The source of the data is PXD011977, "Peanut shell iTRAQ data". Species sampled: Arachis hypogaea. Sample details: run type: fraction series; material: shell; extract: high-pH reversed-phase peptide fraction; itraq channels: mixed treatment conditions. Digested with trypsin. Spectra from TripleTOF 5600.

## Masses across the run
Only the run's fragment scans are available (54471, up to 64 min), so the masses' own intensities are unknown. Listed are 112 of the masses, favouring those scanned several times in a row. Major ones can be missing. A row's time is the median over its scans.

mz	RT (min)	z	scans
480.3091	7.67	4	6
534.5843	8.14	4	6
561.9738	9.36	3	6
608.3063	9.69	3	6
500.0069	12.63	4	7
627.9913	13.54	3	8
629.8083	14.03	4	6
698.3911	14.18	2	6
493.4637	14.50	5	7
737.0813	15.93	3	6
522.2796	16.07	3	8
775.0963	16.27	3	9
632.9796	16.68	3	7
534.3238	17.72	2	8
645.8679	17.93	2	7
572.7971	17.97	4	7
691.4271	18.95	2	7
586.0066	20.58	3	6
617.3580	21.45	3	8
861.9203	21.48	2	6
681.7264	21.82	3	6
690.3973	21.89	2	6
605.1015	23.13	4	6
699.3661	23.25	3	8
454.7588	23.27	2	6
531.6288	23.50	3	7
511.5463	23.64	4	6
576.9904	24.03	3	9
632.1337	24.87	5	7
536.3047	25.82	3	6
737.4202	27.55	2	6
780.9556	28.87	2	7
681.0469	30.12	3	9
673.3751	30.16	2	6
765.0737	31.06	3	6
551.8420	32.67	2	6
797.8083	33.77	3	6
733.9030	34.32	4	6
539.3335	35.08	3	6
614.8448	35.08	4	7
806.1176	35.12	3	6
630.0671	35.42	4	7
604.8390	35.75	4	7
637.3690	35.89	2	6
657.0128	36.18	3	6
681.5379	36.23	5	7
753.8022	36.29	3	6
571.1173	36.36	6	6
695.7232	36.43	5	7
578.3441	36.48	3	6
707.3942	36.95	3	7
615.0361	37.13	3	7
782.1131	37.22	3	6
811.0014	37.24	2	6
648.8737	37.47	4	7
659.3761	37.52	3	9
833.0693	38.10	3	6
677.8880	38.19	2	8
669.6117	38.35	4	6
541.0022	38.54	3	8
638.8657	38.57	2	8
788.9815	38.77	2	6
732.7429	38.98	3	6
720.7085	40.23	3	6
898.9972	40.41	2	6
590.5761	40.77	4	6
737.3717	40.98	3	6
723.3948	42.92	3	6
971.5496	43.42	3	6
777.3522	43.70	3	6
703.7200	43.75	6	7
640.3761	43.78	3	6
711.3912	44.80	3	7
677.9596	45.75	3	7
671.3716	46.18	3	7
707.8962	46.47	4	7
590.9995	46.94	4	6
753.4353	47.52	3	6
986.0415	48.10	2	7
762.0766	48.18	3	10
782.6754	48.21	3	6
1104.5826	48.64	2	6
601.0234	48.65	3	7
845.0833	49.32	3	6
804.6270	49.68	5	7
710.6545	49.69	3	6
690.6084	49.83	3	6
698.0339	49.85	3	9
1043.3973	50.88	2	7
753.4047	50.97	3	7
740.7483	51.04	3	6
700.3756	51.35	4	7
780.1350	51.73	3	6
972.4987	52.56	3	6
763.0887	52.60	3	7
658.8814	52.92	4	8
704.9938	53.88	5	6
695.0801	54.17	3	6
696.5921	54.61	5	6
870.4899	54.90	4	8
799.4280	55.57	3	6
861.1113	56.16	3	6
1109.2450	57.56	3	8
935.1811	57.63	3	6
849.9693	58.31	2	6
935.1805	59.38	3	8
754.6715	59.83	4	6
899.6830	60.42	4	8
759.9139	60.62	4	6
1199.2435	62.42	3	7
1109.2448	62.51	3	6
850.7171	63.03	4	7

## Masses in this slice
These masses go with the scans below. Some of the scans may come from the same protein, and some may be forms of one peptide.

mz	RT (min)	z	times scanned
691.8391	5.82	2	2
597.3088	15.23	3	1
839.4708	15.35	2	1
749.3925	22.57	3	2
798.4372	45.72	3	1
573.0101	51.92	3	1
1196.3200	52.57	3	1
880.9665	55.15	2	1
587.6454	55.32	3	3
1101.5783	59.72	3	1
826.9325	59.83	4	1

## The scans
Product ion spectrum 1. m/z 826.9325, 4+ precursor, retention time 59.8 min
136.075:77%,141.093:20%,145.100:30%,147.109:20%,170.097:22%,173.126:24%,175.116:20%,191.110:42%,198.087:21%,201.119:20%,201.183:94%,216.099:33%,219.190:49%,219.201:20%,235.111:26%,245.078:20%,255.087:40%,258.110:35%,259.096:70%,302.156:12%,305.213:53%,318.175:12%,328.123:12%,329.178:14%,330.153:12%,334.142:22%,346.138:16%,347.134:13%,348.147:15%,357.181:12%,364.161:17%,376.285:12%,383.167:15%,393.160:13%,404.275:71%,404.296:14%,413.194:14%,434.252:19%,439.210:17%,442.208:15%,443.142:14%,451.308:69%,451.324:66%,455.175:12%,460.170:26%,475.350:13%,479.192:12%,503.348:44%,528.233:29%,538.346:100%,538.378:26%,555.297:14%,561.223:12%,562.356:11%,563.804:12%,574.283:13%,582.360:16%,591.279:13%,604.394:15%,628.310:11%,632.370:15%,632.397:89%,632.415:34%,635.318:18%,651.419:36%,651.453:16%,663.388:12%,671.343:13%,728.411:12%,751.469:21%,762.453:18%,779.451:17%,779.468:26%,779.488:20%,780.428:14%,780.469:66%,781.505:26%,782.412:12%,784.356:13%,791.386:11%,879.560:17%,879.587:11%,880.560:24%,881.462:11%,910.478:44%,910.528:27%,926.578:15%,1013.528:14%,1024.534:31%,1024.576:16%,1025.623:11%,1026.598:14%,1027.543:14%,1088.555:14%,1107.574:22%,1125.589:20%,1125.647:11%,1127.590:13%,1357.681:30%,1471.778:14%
Ranking: {"[iTRAQ8plex]-VVEFMNTYSISQEDFDTIVELSK[iTRAQ8plex] selected as M+2": "probable, 85%", "something unlisted": "outside chance, 15%"}
Peak annotations: {"136.075": "immonium Y", "305.213": "intact tag", "329.178": "int(ISQ)", "376.285": "a1", "393.160": "int(FMN)", "404.275": "b1", "451.324": "y1", "475.350": "a2", "503.348": "b2", "538.346": "y2", "604.394": "a3", "632.397": "b3", "751.469": "a4", "762.453": "y4-H2O", "779.468": "b4", "780.469": "y4", "879.560": "y5", "880.560": "y5 13C", "1024.534": "b6", "1107.574": "b7-H2O", "1125.589": "b7", "1357.681": "b9-H2O"}

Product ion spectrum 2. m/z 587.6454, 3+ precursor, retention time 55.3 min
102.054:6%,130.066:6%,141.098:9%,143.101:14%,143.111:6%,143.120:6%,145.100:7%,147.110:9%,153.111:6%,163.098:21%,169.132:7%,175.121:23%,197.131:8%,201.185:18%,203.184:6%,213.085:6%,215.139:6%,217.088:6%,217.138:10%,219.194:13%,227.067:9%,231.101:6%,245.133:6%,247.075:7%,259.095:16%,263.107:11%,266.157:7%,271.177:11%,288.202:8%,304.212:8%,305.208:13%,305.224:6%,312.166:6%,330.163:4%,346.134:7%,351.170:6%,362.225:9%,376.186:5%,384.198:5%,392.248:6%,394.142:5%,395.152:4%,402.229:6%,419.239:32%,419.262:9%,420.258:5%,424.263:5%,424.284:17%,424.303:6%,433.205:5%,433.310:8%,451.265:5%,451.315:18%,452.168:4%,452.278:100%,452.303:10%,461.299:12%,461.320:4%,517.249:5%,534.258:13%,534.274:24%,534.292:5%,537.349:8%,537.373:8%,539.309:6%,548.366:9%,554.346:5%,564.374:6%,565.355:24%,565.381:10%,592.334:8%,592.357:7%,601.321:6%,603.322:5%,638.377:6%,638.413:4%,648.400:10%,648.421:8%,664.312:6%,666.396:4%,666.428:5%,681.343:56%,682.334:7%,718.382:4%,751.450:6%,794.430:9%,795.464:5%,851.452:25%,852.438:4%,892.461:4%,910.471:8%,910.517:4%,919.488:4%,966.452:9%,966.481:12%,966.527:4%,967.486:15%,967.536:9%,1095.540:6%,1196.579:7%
Ranking: {"[iTRAQ8plex]-FLTEDGLFDMIR": "secure, 99%"}
Peak annotations: {"175.121": "y1", "197.131": "int(LT-H2O)", "215.139": "int(LT)", "217.138": "int(MI-CO)", "231.101": "int(TE)", "245.133": "int(MI)", "247.075": "int(DM)", "263.107": "int(FD)", "271.177": "y2-NH3", "288.202": "y2", "376.186": "int(LFD)", "419.239": "y3", "424.284": "a1", "452.278": "b1", "517.249": "y4-NH3", "534.274": "y4", "537.373": "a2", "565.355": "b2", "638.413": "a3", "648.400": "b3-H2O", "664.312": "y5-NH3", "666.428": "b3", "681.343": "y5", "794.430": "y6", "795.464": "b4", "851.452": "y7", "892.461": "b5-H2O", "910.471": "b5", "966.481": "y8", "967.486": "b6", "1095.540": "y9", "1196.579": "y10"}

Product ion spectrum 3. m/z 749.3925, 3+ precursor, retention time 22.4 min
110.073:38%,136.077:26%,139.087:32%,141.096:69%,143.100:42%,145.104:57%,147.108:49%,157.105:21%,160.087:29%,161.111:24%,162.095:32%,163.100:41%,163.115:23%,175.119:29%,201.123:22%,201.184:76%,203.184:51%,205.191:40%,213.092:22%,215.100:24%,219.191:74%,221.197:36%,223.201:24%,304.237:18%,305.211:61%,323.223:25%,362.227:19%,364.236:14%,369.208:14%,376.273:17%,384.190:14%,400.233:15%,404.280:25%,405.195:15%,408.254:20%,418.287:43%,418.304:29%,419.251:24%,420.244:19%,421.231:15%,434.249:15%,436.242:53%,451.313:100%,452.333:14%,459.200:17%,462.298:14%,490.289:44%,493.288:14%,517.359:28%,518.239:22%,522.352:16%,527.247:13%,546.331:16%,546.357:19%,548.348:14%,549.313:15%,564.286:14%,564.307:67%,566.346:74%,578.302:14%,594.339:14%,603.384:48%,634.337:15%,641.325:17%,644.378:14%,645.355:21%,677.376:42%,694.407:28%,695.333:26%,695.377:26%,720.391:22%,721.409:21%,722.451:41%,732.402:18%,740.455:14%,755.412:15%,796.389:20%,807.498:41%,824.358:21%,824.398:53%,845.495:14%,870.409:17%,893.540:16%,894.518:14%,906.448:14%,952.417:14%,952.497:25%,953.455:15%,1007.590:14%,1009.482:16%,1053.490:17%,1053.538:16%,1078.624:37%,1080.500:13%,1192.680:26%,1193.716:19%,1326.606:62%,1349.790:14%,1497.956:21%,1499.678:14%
Ranking: {"[iTRAQ8plex]-MQMEQTESGILQDK[iTRAQ8plex]": "secure, 99%"}
Peak annotations: {"305.211": "intact tag", "408.254": "a1", "451.313": "y1", "549.313": "y2-NH3", "564.307": "b2", "566.346": "y2", "677.376": "y3-NH3", "694.407": "y3", "807.498": "y4", "824.398": "b4", "1053.490": "b6", "1326.606": "b9"}

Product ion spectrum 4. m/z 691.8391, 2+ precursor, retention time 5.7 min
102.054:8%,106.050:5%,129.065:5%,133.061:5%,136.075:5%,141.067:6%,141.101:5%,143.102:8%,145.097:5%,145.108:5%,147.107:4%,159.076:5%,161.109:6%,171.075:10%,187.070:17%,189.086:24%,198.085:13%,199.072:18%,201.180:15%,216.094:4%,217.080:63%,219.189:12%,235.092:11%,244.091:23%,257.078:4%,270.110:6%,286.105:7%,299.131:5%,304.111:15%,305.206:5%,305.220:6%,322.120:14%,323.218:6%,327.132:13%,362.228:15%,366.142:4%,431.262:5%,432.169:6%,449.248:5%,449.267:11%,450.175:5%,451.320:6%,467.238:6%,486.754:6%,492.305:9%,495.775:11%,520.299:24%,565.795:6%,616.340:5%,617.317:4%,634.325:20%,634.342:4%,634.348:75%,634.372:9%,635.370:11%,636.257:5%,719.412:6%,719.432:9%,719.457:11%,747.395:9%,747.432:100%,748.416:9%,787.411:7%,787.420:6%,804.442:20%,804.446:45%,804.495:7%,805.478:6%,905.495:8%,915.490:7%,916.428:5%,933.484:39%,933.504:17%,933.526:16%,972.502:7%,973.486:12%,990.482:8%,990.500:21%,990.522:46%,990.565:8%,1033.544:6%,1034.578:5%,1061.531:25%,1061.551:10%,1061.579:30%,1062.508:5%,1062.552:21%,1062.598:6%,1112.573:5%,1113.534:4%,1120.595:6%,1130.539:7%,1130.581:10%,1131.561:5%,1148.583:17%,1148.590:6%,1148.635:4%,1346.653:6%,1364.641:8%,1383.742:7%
Ranking: {"[iTRAQ8plex]-GSANLGEGASES": "secure, 99%"}
Peak annotations: {"102.054": "immonium E", "106.050": "y1", "129.065": "int(GA)", "141.067": "int(SA-H2O)", "159.076": "int(SA)", "187.070": "int(GE)", "217.080": "y2-H2O", "235.092": "y2", "244.091": "int(GEG)", "304.111": "y3-H2O", "322.120": "y3", "362.228": "b1", "431.262": "b2-H2O", "432.169": "y5-H2O", "449.267": "b2", "450.175": "y5", "492.305": "a3", "520.299": "b3", "616.340": "b4-H2O", "617.317": "b4-NH3", "634.348": "b4", "636.257": "y7", "719.432": "a5", "747.432": "b5", "787.420": "b6-NH3", "804.446": "b6", "905.495": "a7", "915.490": "b7-H2O", "933.504": "b7", "972.502": "b8-H2O", "973.486": "b8-NH3", "990.522": "b8", "1061.551": "b9", "1120.595": "a10", "1130.581": "b10-H2O", "1131.561": "b10-NH3", "1148.583": "b10"}

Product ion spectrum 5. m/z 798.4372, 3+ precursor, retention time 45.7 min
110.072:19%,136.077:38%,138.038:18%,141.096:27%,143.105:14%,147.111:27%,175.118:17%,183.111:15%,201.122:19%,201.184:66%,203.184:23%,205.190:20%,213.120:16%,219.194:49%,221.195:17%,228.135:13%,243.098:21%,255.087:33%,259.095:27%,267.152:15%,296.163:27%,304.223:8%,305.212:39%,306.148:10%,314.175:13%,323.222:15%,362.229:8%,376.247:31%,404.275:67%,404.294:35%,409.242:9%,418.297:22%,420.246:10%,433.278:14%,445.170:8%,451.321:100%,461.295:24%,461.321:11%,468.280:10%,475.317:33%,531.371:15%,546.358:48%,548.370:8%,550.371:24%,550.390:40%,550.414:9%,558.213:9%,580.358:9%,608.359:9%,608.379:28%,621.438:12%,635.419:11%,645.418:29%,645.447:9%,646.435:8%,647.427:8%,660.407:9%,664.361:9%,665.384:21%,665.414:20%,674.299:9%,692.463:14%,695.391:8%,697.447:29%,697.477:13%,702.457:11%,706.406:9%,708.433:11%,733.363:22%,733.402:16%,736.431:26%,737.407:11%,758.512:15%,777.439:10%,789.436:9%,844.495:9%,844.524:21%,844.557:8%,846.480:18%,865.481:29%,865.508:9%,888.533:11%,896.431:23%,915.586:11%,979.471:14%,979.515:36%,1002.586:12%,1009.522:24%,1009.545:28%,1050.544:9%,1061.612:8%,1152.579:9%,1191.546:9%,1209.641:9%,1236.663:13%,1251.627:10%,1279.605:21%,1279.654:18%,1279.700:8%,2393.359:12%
Ranking: {"[iTRAQ8plex]-VGFGAENNGGALSAFFVK[iTRAQ8plex]": "secure, 99%"}
Peak annotations: {"305.212": "intact tag", "306.148": "int(SAF)", "404.275": "b1", "451.321": "y1", "461.295": "b2", "550.390": "y2", "608.379": "b3", "665.384": "b4", "697.447": "y3", "708.433": "a5", "736.431": "b5", "844.524": "y4", "865.481": "b6", "979.515": "b7", "1002.586": "y6"}

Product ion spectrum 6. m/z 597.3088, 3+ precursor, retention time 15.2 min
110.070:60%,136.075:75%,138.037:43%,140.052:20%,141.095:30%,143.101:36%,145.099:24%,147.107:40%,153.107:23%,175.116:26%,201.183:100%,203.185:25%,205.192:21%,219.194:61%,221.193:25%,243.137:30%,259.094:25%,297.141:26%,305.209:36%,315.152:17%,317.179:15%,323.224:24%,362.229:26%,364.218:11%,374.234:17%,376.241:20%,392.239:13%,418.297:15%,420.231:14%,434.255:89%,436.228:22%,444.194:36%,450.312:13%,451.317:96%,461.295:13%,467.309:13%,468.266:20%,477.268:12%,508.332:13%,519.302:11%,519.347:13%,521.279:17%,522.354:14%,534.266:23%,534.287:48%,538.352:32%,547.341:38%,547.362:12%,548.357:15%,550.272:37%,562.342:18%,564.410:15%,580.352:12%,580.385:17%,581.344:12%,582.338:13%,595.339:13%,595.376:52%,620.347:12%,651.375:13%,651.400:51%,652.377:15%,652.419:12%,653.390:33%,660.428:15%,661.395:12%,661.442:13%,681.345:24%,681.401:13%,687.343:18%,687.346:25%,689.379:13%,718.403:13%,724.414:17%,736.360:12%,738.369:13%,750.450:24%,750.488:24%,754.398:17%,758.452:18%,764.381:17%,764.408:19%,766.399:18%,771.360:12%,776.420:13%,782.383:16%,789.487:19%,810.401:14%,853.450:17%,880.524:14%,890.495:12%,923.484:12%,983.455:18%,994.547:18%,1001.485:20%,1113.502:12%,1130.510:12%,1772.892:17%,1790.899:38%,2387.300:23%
Ranking: {"[iTRAQ8plex]-EILEQGEHNFNR": "probable, 90%"}
Peak annotations: {"110.070": "immonium H", "175.116": "y1", "434.255": "b1", "436.228": "y3", "519.347": "a2", "547.341": "b2", "550.272": "y4", "660.428": "b3", "687.343": "y5", "983.455": "y8-H2O", "1130.510": "y9"}

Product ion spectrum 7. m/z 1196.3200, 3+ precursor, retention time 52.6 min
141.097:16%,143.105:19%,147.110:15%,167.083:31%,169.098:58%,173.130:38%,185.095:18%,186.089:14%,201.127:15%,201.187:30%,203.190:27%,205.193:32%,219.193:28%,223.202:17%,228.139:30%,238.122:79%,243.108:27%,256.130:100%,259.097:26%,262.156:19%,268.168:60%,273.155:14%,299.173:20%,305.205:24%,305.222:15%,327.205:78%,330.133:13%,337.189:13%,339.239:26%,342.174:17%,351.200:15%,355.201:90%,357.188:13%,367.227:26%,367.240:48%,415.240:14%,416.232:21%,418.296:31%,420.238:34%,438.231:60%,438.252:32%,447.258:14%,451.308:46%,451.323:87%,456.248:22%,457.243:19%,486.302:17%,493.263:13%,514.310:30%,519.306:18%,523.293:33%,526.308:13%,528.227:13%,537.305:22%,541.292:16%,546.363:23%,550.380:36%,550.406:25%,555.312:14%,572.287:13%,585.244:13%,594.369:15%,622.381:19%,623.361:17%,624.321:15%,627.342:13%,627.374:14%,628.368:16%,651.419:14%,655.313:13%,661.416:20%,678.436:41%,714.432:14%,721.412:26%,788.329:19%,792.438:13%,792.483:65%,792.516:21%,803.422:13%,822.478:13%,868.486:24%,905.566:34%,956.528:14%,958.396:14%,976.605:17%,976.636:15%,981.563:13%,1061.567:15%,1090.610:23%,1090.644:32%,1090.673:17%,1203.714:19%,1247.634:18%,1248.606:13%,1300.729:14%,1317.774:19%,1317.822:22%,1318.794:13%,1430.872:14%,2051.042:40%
Ranking: {"TVPSAVPAVVFLSGGQSEEEATLNLNAINQVK[iTRAQ8plex]": "probable, 90%"}
Peak annotations: {"173.130": "a2", "201.127": "b2", "243.108": "int(GGQ)", "256.130": "int(PSA)", "342.174": "int(NLN)", "438.231": "b5-H2O", "447.258": "int(VFLS)", "451.323": "y1", "456.248": "b5", "537.305": "b6-H2O", "550.380": "y2", "555.312": "b6", "661.416": "y3-NH3", "678.436": "y3", "792.483": "y4", "822.478": "b9", "905.566": "y5", "976.605": "y6", "1090.644": "y7", "1203.714": "y8", "1300.729": "y9-NH3", "1317.774": "y9", "1430.872": "y10"}

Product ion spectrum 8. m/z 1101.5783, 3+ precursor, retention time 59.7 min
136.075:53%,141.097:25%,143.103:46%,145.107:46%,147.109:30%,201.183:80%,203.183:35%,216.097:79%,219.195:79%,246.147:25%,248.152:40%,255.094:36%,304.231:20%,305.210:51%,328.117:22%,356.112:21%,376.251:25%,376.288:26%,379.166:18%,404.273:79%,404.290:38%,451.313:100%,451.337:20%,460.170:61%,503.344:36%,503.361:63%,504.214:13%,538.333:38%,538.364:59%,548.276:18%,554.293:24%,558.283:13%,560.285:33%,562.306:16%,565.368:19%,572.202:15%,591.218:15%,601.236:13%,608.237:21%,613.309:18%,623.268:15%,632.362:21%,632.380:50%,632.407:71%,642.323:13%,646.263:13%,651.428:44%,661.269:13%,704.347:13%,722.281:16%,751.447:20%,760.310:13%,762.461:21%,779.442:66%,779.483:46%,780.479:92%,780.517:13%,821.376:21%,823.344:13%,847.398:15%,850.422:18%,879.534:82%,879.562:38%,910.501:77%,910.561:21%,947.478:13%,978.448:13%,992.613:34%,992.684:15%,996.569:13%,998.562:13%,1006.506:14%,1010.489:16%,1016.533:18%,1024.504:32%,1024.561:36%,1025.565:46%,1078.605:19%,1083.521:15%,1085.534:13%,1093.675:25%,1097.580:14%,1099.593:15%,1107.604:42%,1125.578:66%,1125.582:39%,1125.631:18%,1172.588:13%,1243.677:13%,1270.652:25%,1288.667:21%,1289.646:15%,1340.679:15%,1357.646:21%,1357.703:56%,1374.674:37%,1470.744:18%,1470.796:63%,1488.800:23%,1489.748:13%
Ranking: {"[iTRAQ8plex]-VVEFMNTYSISQEDFDTIVELSK[iTRAQ8plex]": "secure, 99%"}
Peak annotations: {"136.075": "immonium Y", "305.210": "intact tag", "376.288": "a1", "404.273": "b1", "451.313": "y1", "503.344": "b2", "538.333": "y7-H2O^2", "632.380": "b3", "651.428": "y3", "762.461": "y4-H2O", "779.442": "b4", "780.479": "y4", "879.534": "y5", "910.501": "b5", "992.613": "y6", "1024.561": "b6", "1025.565": "b6 13C", "1093.675": "y7", "1125.582": "b7", "1270.652": "b8-H2O", "1288.667": "b8", "1357.703": "b9-H2O", "1470.744": "b10-H2O", "1470.796": "y10", "1488.800": "b10"}

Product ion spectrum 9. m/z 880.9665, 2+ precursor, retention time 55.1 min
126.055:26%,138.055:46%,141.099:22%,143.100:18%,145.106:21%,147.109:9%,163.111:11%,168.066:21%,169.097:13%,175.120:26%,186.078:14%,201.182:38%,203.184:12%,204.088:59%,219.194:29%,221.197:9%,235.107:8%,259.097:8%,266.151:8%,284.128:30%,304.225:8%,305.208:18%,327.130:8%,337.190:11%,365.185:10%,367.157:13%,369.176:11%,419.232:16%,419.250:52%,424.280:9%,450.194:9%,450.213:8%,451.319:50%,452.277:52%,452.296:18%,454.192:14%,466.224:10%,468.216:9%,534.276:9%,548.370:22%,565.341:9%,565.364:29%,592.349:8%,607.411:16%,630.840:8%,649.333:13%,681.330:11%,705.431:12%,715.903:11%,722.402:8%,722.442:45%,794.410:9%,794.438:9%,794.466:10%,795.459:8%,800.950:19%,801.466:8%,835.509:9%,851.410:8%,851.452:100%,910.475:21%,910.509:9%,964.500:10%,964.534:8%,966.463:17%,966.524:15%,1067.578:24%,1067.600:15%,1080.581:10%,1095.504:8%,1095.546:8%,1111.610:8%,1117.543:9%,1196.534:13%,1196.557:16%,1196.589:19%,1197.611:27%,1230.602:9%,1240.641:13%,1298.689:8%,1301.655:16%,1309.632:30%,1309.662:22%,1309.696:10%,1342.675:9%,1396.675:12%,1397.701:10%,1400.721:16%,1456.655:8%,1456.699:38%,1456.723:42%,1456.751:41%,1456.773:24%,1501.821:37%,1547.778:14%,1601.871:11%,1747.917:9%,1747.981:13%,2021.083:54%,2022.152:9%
The same neutral mass as scan 2, at another charge and at about the same time. Recurring here: that scan's b5, y1, y3, y4, y5, y7, y8 and y10.
Ranking: {"[iTRAQ8plex]-FLTEDGLFDMIR": "secure, 99%"}
Peak annotations: {"175.120": "y1", "305.208": "intact tag", "419.250": "y3", "424.280": "a1", "452.277": "b1", "534.276": "y4", "565.364": "b2", "681.330": "y5", "794.410": "y6", "795.459": "b4", "851.452": "y7", "910.475": "b5", "966.463": "y8", "1080.581": "b7", "1095.504": "y9", "1196.557": "y10", "1309.632": "y11", "1342.675": "b9"}

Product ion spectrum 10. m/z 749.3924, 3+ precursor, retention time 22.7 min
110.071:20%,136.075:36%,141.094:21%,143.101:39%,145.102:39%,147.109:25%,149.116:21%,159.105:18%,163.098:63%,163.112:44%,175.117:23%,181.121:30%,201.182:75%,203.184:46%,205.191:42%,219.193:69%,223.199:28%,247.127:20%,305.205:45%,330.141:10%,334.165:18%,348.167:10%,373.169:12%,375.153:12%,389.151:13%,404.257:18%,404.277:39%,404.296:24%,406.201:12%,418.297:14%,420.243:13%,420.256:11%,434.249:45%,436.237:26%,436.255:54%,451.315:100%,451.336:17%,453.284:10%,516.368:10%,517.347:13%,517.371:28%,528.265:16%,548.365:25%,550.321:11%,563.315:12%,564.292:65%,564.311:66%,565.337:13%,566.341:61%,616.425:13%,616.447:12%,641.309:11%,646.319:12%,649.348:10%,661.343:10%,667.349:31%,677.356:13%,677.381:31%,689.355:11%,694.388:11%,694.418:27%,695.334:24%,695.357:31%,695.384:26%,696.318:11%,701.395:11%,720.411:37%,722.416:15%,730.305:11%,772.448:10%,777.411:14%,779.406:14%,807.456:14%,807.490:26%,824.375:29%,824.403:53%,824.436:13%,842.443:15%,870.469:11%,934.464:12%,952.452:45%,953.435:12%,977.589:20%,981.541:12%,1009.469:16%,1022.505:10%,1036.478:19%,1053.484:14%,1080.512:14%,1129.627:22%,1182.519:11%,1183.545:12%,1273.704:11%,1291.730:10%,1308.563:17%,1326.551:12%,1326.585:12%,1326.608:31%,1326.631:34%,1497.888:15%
The same precursor as scan 3 and at about the same time. Shared peaks include scan 3's b2, b4, b6, b9, y1, y2 and y4.
Ranking: {"[iTRAQ8plex]-MQMEQTESGILQDK[iTRAQ8plex]": "secure, 99%"}
Peak annotations: {"375.153": "int(TESG)", "389.151": "int(QME)", "436.255": "b1", "451.315": "y1", "564.311": "b2", "566.341": "y2", "667.349": "a3", "677.381": "y3-NH3", "695.357": "b3", "807.490": "y4", "824.403": "b4", "952.452": "b5", "977.589": "y6", "1036.478": "b6-NH3", "1053.484": "b6", "1308.563": "b9-H2O", "1326.608": "b9"}

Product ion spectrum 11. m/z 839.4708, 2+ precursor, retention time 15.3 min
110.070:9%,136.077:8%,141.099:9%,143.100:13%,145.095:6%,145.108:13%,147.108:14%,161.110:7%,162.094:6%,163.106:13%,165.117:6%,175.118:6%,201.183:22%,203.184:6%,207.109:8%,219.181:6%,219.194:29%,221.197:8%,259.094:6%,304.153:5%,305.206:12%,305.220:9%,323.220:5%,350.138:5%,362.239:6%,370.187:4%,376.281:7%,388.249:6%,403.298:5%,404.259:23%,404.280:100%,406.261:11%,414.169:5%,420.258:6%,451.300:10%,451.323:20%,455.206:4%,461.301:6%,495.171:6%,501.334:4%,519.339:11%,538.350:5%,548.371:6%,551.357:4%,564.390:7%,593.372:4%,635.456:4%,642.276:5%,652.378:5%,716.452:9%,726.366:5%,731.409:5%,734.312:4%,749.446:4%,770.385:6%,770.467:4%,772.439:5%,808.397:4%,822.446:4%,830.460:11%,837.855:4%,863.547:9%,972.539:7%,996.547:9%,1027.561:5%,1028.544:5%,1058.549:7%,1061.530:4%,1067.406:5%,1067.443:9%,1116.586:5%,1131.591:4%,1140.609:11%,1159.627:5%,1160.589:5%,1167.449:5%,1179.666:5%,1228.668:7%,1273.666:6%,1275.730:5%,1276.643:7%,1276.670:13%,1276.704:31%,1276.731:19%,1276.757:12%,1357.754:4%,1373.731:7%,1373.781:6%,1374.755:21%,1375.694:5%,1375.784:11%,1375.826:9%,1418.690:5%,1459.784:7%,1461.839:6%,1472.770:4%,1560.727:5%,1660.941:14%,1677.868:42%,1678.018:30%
Ranking: unknown

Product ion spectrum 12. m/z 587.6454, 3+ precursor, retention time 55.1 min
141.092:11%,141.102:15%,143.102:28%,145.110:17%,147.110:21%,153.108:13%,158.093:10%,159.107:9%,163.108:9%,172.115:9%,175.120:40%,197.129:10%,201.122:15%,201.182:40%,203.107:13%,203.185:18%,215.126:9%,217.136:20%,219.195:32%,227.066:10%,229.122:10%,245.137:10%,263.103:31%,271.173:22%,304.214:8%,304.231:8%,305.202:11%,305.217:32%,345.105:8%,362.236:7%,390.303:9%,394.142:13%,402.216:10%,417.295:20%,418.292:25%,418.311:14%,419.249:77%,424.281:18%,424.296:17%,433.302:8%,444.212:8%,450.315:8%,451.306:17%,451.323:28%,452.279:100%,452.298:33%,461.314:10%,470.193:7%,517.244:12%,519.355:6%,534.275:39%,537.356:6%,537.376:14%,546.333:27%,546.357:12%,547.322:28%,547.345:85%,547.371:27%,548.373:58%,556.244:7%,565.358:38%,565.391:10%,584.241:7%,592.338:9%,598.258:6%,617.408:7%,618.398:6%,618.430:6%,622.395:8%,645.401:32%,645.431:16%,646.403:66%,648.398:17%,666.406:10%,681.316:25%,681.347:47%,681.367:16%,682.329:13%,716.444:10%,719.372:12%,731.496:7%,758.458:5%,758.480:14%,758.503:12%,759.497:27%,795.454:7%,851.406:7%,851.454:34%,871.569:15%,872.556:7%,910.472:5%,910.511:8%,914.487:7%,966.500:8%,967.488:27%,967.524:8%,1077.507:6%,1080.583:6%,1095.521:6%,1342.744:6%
Same precursor as scan 2 and at about the same time. Shared peaks include scan 2's b5, b6, y1, y3, y4, y5, y7 and y9.
Ranking: {"[iTRAQ8plex]-FLTEDGLFDMIR": "secure, 99%"}
Peak annotations: {"158.093": "y1-NH3", "175.120": "y1", "271.173": "y2-NH3", "394.142": "int(FDM)", "402.216": "y3-NH3", "419.249": "y3", "424.281": "a1", "452.279": "b1", "517.244": "y4-NH3", "534.275": "y4", "537.376": "a2", "547.345": "b2-H2O", "565.358": "b2", "648.398": "b3-H2O", "666.406": "b3", "681.347": "y5", "795.454": "b4", "851.454": "y7", "910.472": "b5", "967.488": "b6", "1077.507": "y9-H2O", "1080.583": "b7", "1095.521": "y9"}

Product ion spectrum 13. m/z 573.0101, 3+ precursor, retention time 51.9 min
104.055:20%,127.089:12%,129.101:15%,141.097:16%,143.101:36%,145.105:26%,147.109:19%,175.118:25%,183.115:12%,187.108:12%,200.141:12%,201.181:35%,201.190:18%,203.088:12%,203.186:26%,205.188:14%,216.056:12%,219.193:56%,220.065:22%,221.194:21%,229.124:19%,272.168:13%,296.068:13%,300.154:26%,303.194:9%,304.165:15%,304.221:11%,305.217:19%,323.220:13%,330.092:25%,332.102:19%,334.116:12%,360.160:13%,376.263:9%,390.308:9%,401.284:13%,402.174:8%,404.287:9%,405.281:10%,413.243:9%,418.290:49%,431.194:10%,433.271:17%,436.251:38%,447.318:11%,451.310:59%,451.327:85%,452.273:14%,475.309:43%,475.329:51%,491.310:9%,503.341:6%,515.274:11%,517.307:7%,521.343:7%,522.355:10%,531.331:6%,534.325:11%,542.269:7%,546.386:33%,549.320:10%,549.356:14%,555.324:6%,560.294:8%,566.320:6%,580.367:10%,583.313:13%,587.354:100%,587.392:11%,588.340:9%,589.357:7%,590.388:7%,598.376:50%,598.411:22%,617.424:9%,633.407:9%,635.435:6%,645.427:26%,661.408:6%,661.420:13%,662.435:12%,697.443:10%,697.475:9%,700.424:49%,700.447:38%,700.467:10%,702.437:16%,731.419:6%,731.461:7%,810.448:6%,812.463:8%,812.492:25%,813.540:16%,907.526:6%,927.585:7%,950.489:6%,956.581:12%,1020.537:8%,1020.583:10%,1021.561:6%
Ranking: {"[iTRAQ8plex]-IGVAM[Oxidation]LDVFK[iTRAQ8plex]": "secure, 99%"}
Peak annotations: {"104.055": "immonium M", "418.290": "b1", "447.318": "a2", "451.310": "y1", "475.309": "b2", "546.386": "a3", "580.367": "y2-H2O", "598.376": "y2", "645.427": "b4", "697.443": "y3", "812.463": "y4", "907.526": "y5-H2O", "1020.537": "b7"}

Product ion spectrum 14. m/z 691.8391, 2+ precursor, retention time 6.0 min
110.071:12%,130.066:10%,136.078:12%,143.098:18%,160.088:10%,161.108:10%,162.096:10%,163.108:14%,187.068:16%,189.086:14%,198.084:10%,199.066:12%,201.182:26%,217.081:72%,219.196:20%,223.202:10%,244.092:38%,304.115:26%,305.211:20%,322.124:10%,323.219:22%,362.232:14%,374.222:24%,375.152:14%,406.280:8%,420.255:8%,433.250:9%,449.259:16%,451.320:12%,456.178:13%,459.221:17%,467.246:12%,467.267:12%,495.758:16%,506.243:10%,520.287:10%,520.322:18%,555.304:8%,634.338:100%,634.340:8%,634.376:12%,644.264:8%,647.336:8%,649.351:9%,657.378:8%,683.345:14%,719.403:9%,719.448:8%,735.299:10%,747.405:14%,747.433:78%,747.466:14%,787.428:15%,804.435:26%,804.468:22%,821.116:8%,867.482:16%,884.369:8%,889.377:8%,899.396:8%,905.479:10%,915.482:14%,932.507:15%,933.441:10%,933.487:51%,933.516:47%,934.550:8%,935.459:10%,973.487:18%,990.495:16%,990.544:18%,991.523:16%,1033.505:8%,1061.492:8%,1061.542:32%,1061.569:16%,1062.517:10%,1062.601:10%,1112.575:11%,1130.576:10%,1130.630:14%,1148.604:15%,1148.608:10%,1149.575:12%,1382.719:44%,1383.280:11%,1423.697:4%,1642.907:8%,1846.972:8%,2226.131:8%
The same precursor as scan 4 and at about the same time. Shared peaks include scan 4's b1, b2, b4, b5, b7, b9, b10 and y3.
Ranking: {"[iTRAQ8plex]-GSANLGEGASES": "secure, 99%"}
Peak annotations: {"217.081": "y2-H2O", "244.092": "int(GEG)", "304.115": "y3-H2O", "305.211": "intact tag", "322.124": "y3", "362.232": "b1", "375.152": "y4-H2O", "449.259": "b2", "634.340": "b4", "747.433": "b5", "787.428": "b6-NH3", "804.468": "b6", "915.482": "b7-H2O", "933.487": "b7", "973.487": "b8-NH3", "990.495": "b8", "1061.542": "b9", "1130.576": "b10-H2O", "1148.604": "b10"}

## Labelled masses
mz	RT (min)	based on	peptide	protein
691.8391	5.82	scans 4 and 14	[iTRAQ8plex]-GSANLGEGASES	Fructose-bisphosphate aldolase (T2B9M0)
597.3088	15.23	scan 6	[iTRAQ8plex]-EILEQGEHNFNR	Replication factor C subunit 1 (A0A445E1D9)
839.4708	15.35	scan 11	unlabelled	-
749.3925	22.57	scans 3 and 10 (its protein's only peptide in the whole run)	[iTRAQ8plex]-MQMEQTESGILQDK[iTRAQ8plex]	Glutathione hydrolase (A0A445B8M8) (rests on one peptide)
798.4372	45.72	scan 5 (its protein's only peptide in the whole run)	[iTRAQ8plex]-VGFGAENNGGALSAFFVK[iTRAQ8plex]	FAS1 domain-containing protein (A0A445EWG1) (rests on one peptide)
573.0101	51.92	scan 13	[iTRAQ8plex]-IGVAM[Oxidation]LDVFK[iTRAQ8plex]	Succinate--CoA ligase [ADP-forming] subunit alpha, mitochondrial (A0A444YYS4)
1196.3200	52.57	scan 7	TVPSAVPAVVFLSGGQSEEEATLNLNAINQVK[iTRAQ8plex]	Fructose-bisphosphate aldolase (T2B9M0)
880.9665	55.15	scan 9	[iTRAQ8plex]-FLTEDGLFDMIR	Replication factor C subunit 1 (A0A445E1D9)
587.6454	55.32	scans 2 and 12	[iTRAQ8plex]-FLTEDGLFDMIR	Replication factor C subunit 1 (A0A445E1D9)
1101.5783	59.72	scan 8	[iTRAQ8plex]-VVEFMNTYSISQEDFDTIVELSK[iTRAQ8plex]	Replication factor C subunit 1 (A0A445E1D9)
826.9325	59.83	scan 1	[iTRAQ8plex]-VVEFMNTYSISQEDFDTIVELSK[iTRAQ8plex] selected as M+2	Replication factor C subunit 1 (A0A445E1D9)

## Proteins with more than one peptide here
- Scans 1, 2, 6, 8, 9 and 12: 3 peptides of Replication factor C subunit 1 (Ahy_A03g015730, A0A445E1D9). These scans cover residues 291-302, 730-741 and 807-829 of its 973 residues.
- Scans 4, 7 and 14: 2 peptides of Fructose-bisphosphate aldolase (Ahy_A07g032979, T2B9M0). These scans cover residues 254-285 and 339-350 of its 358 residues.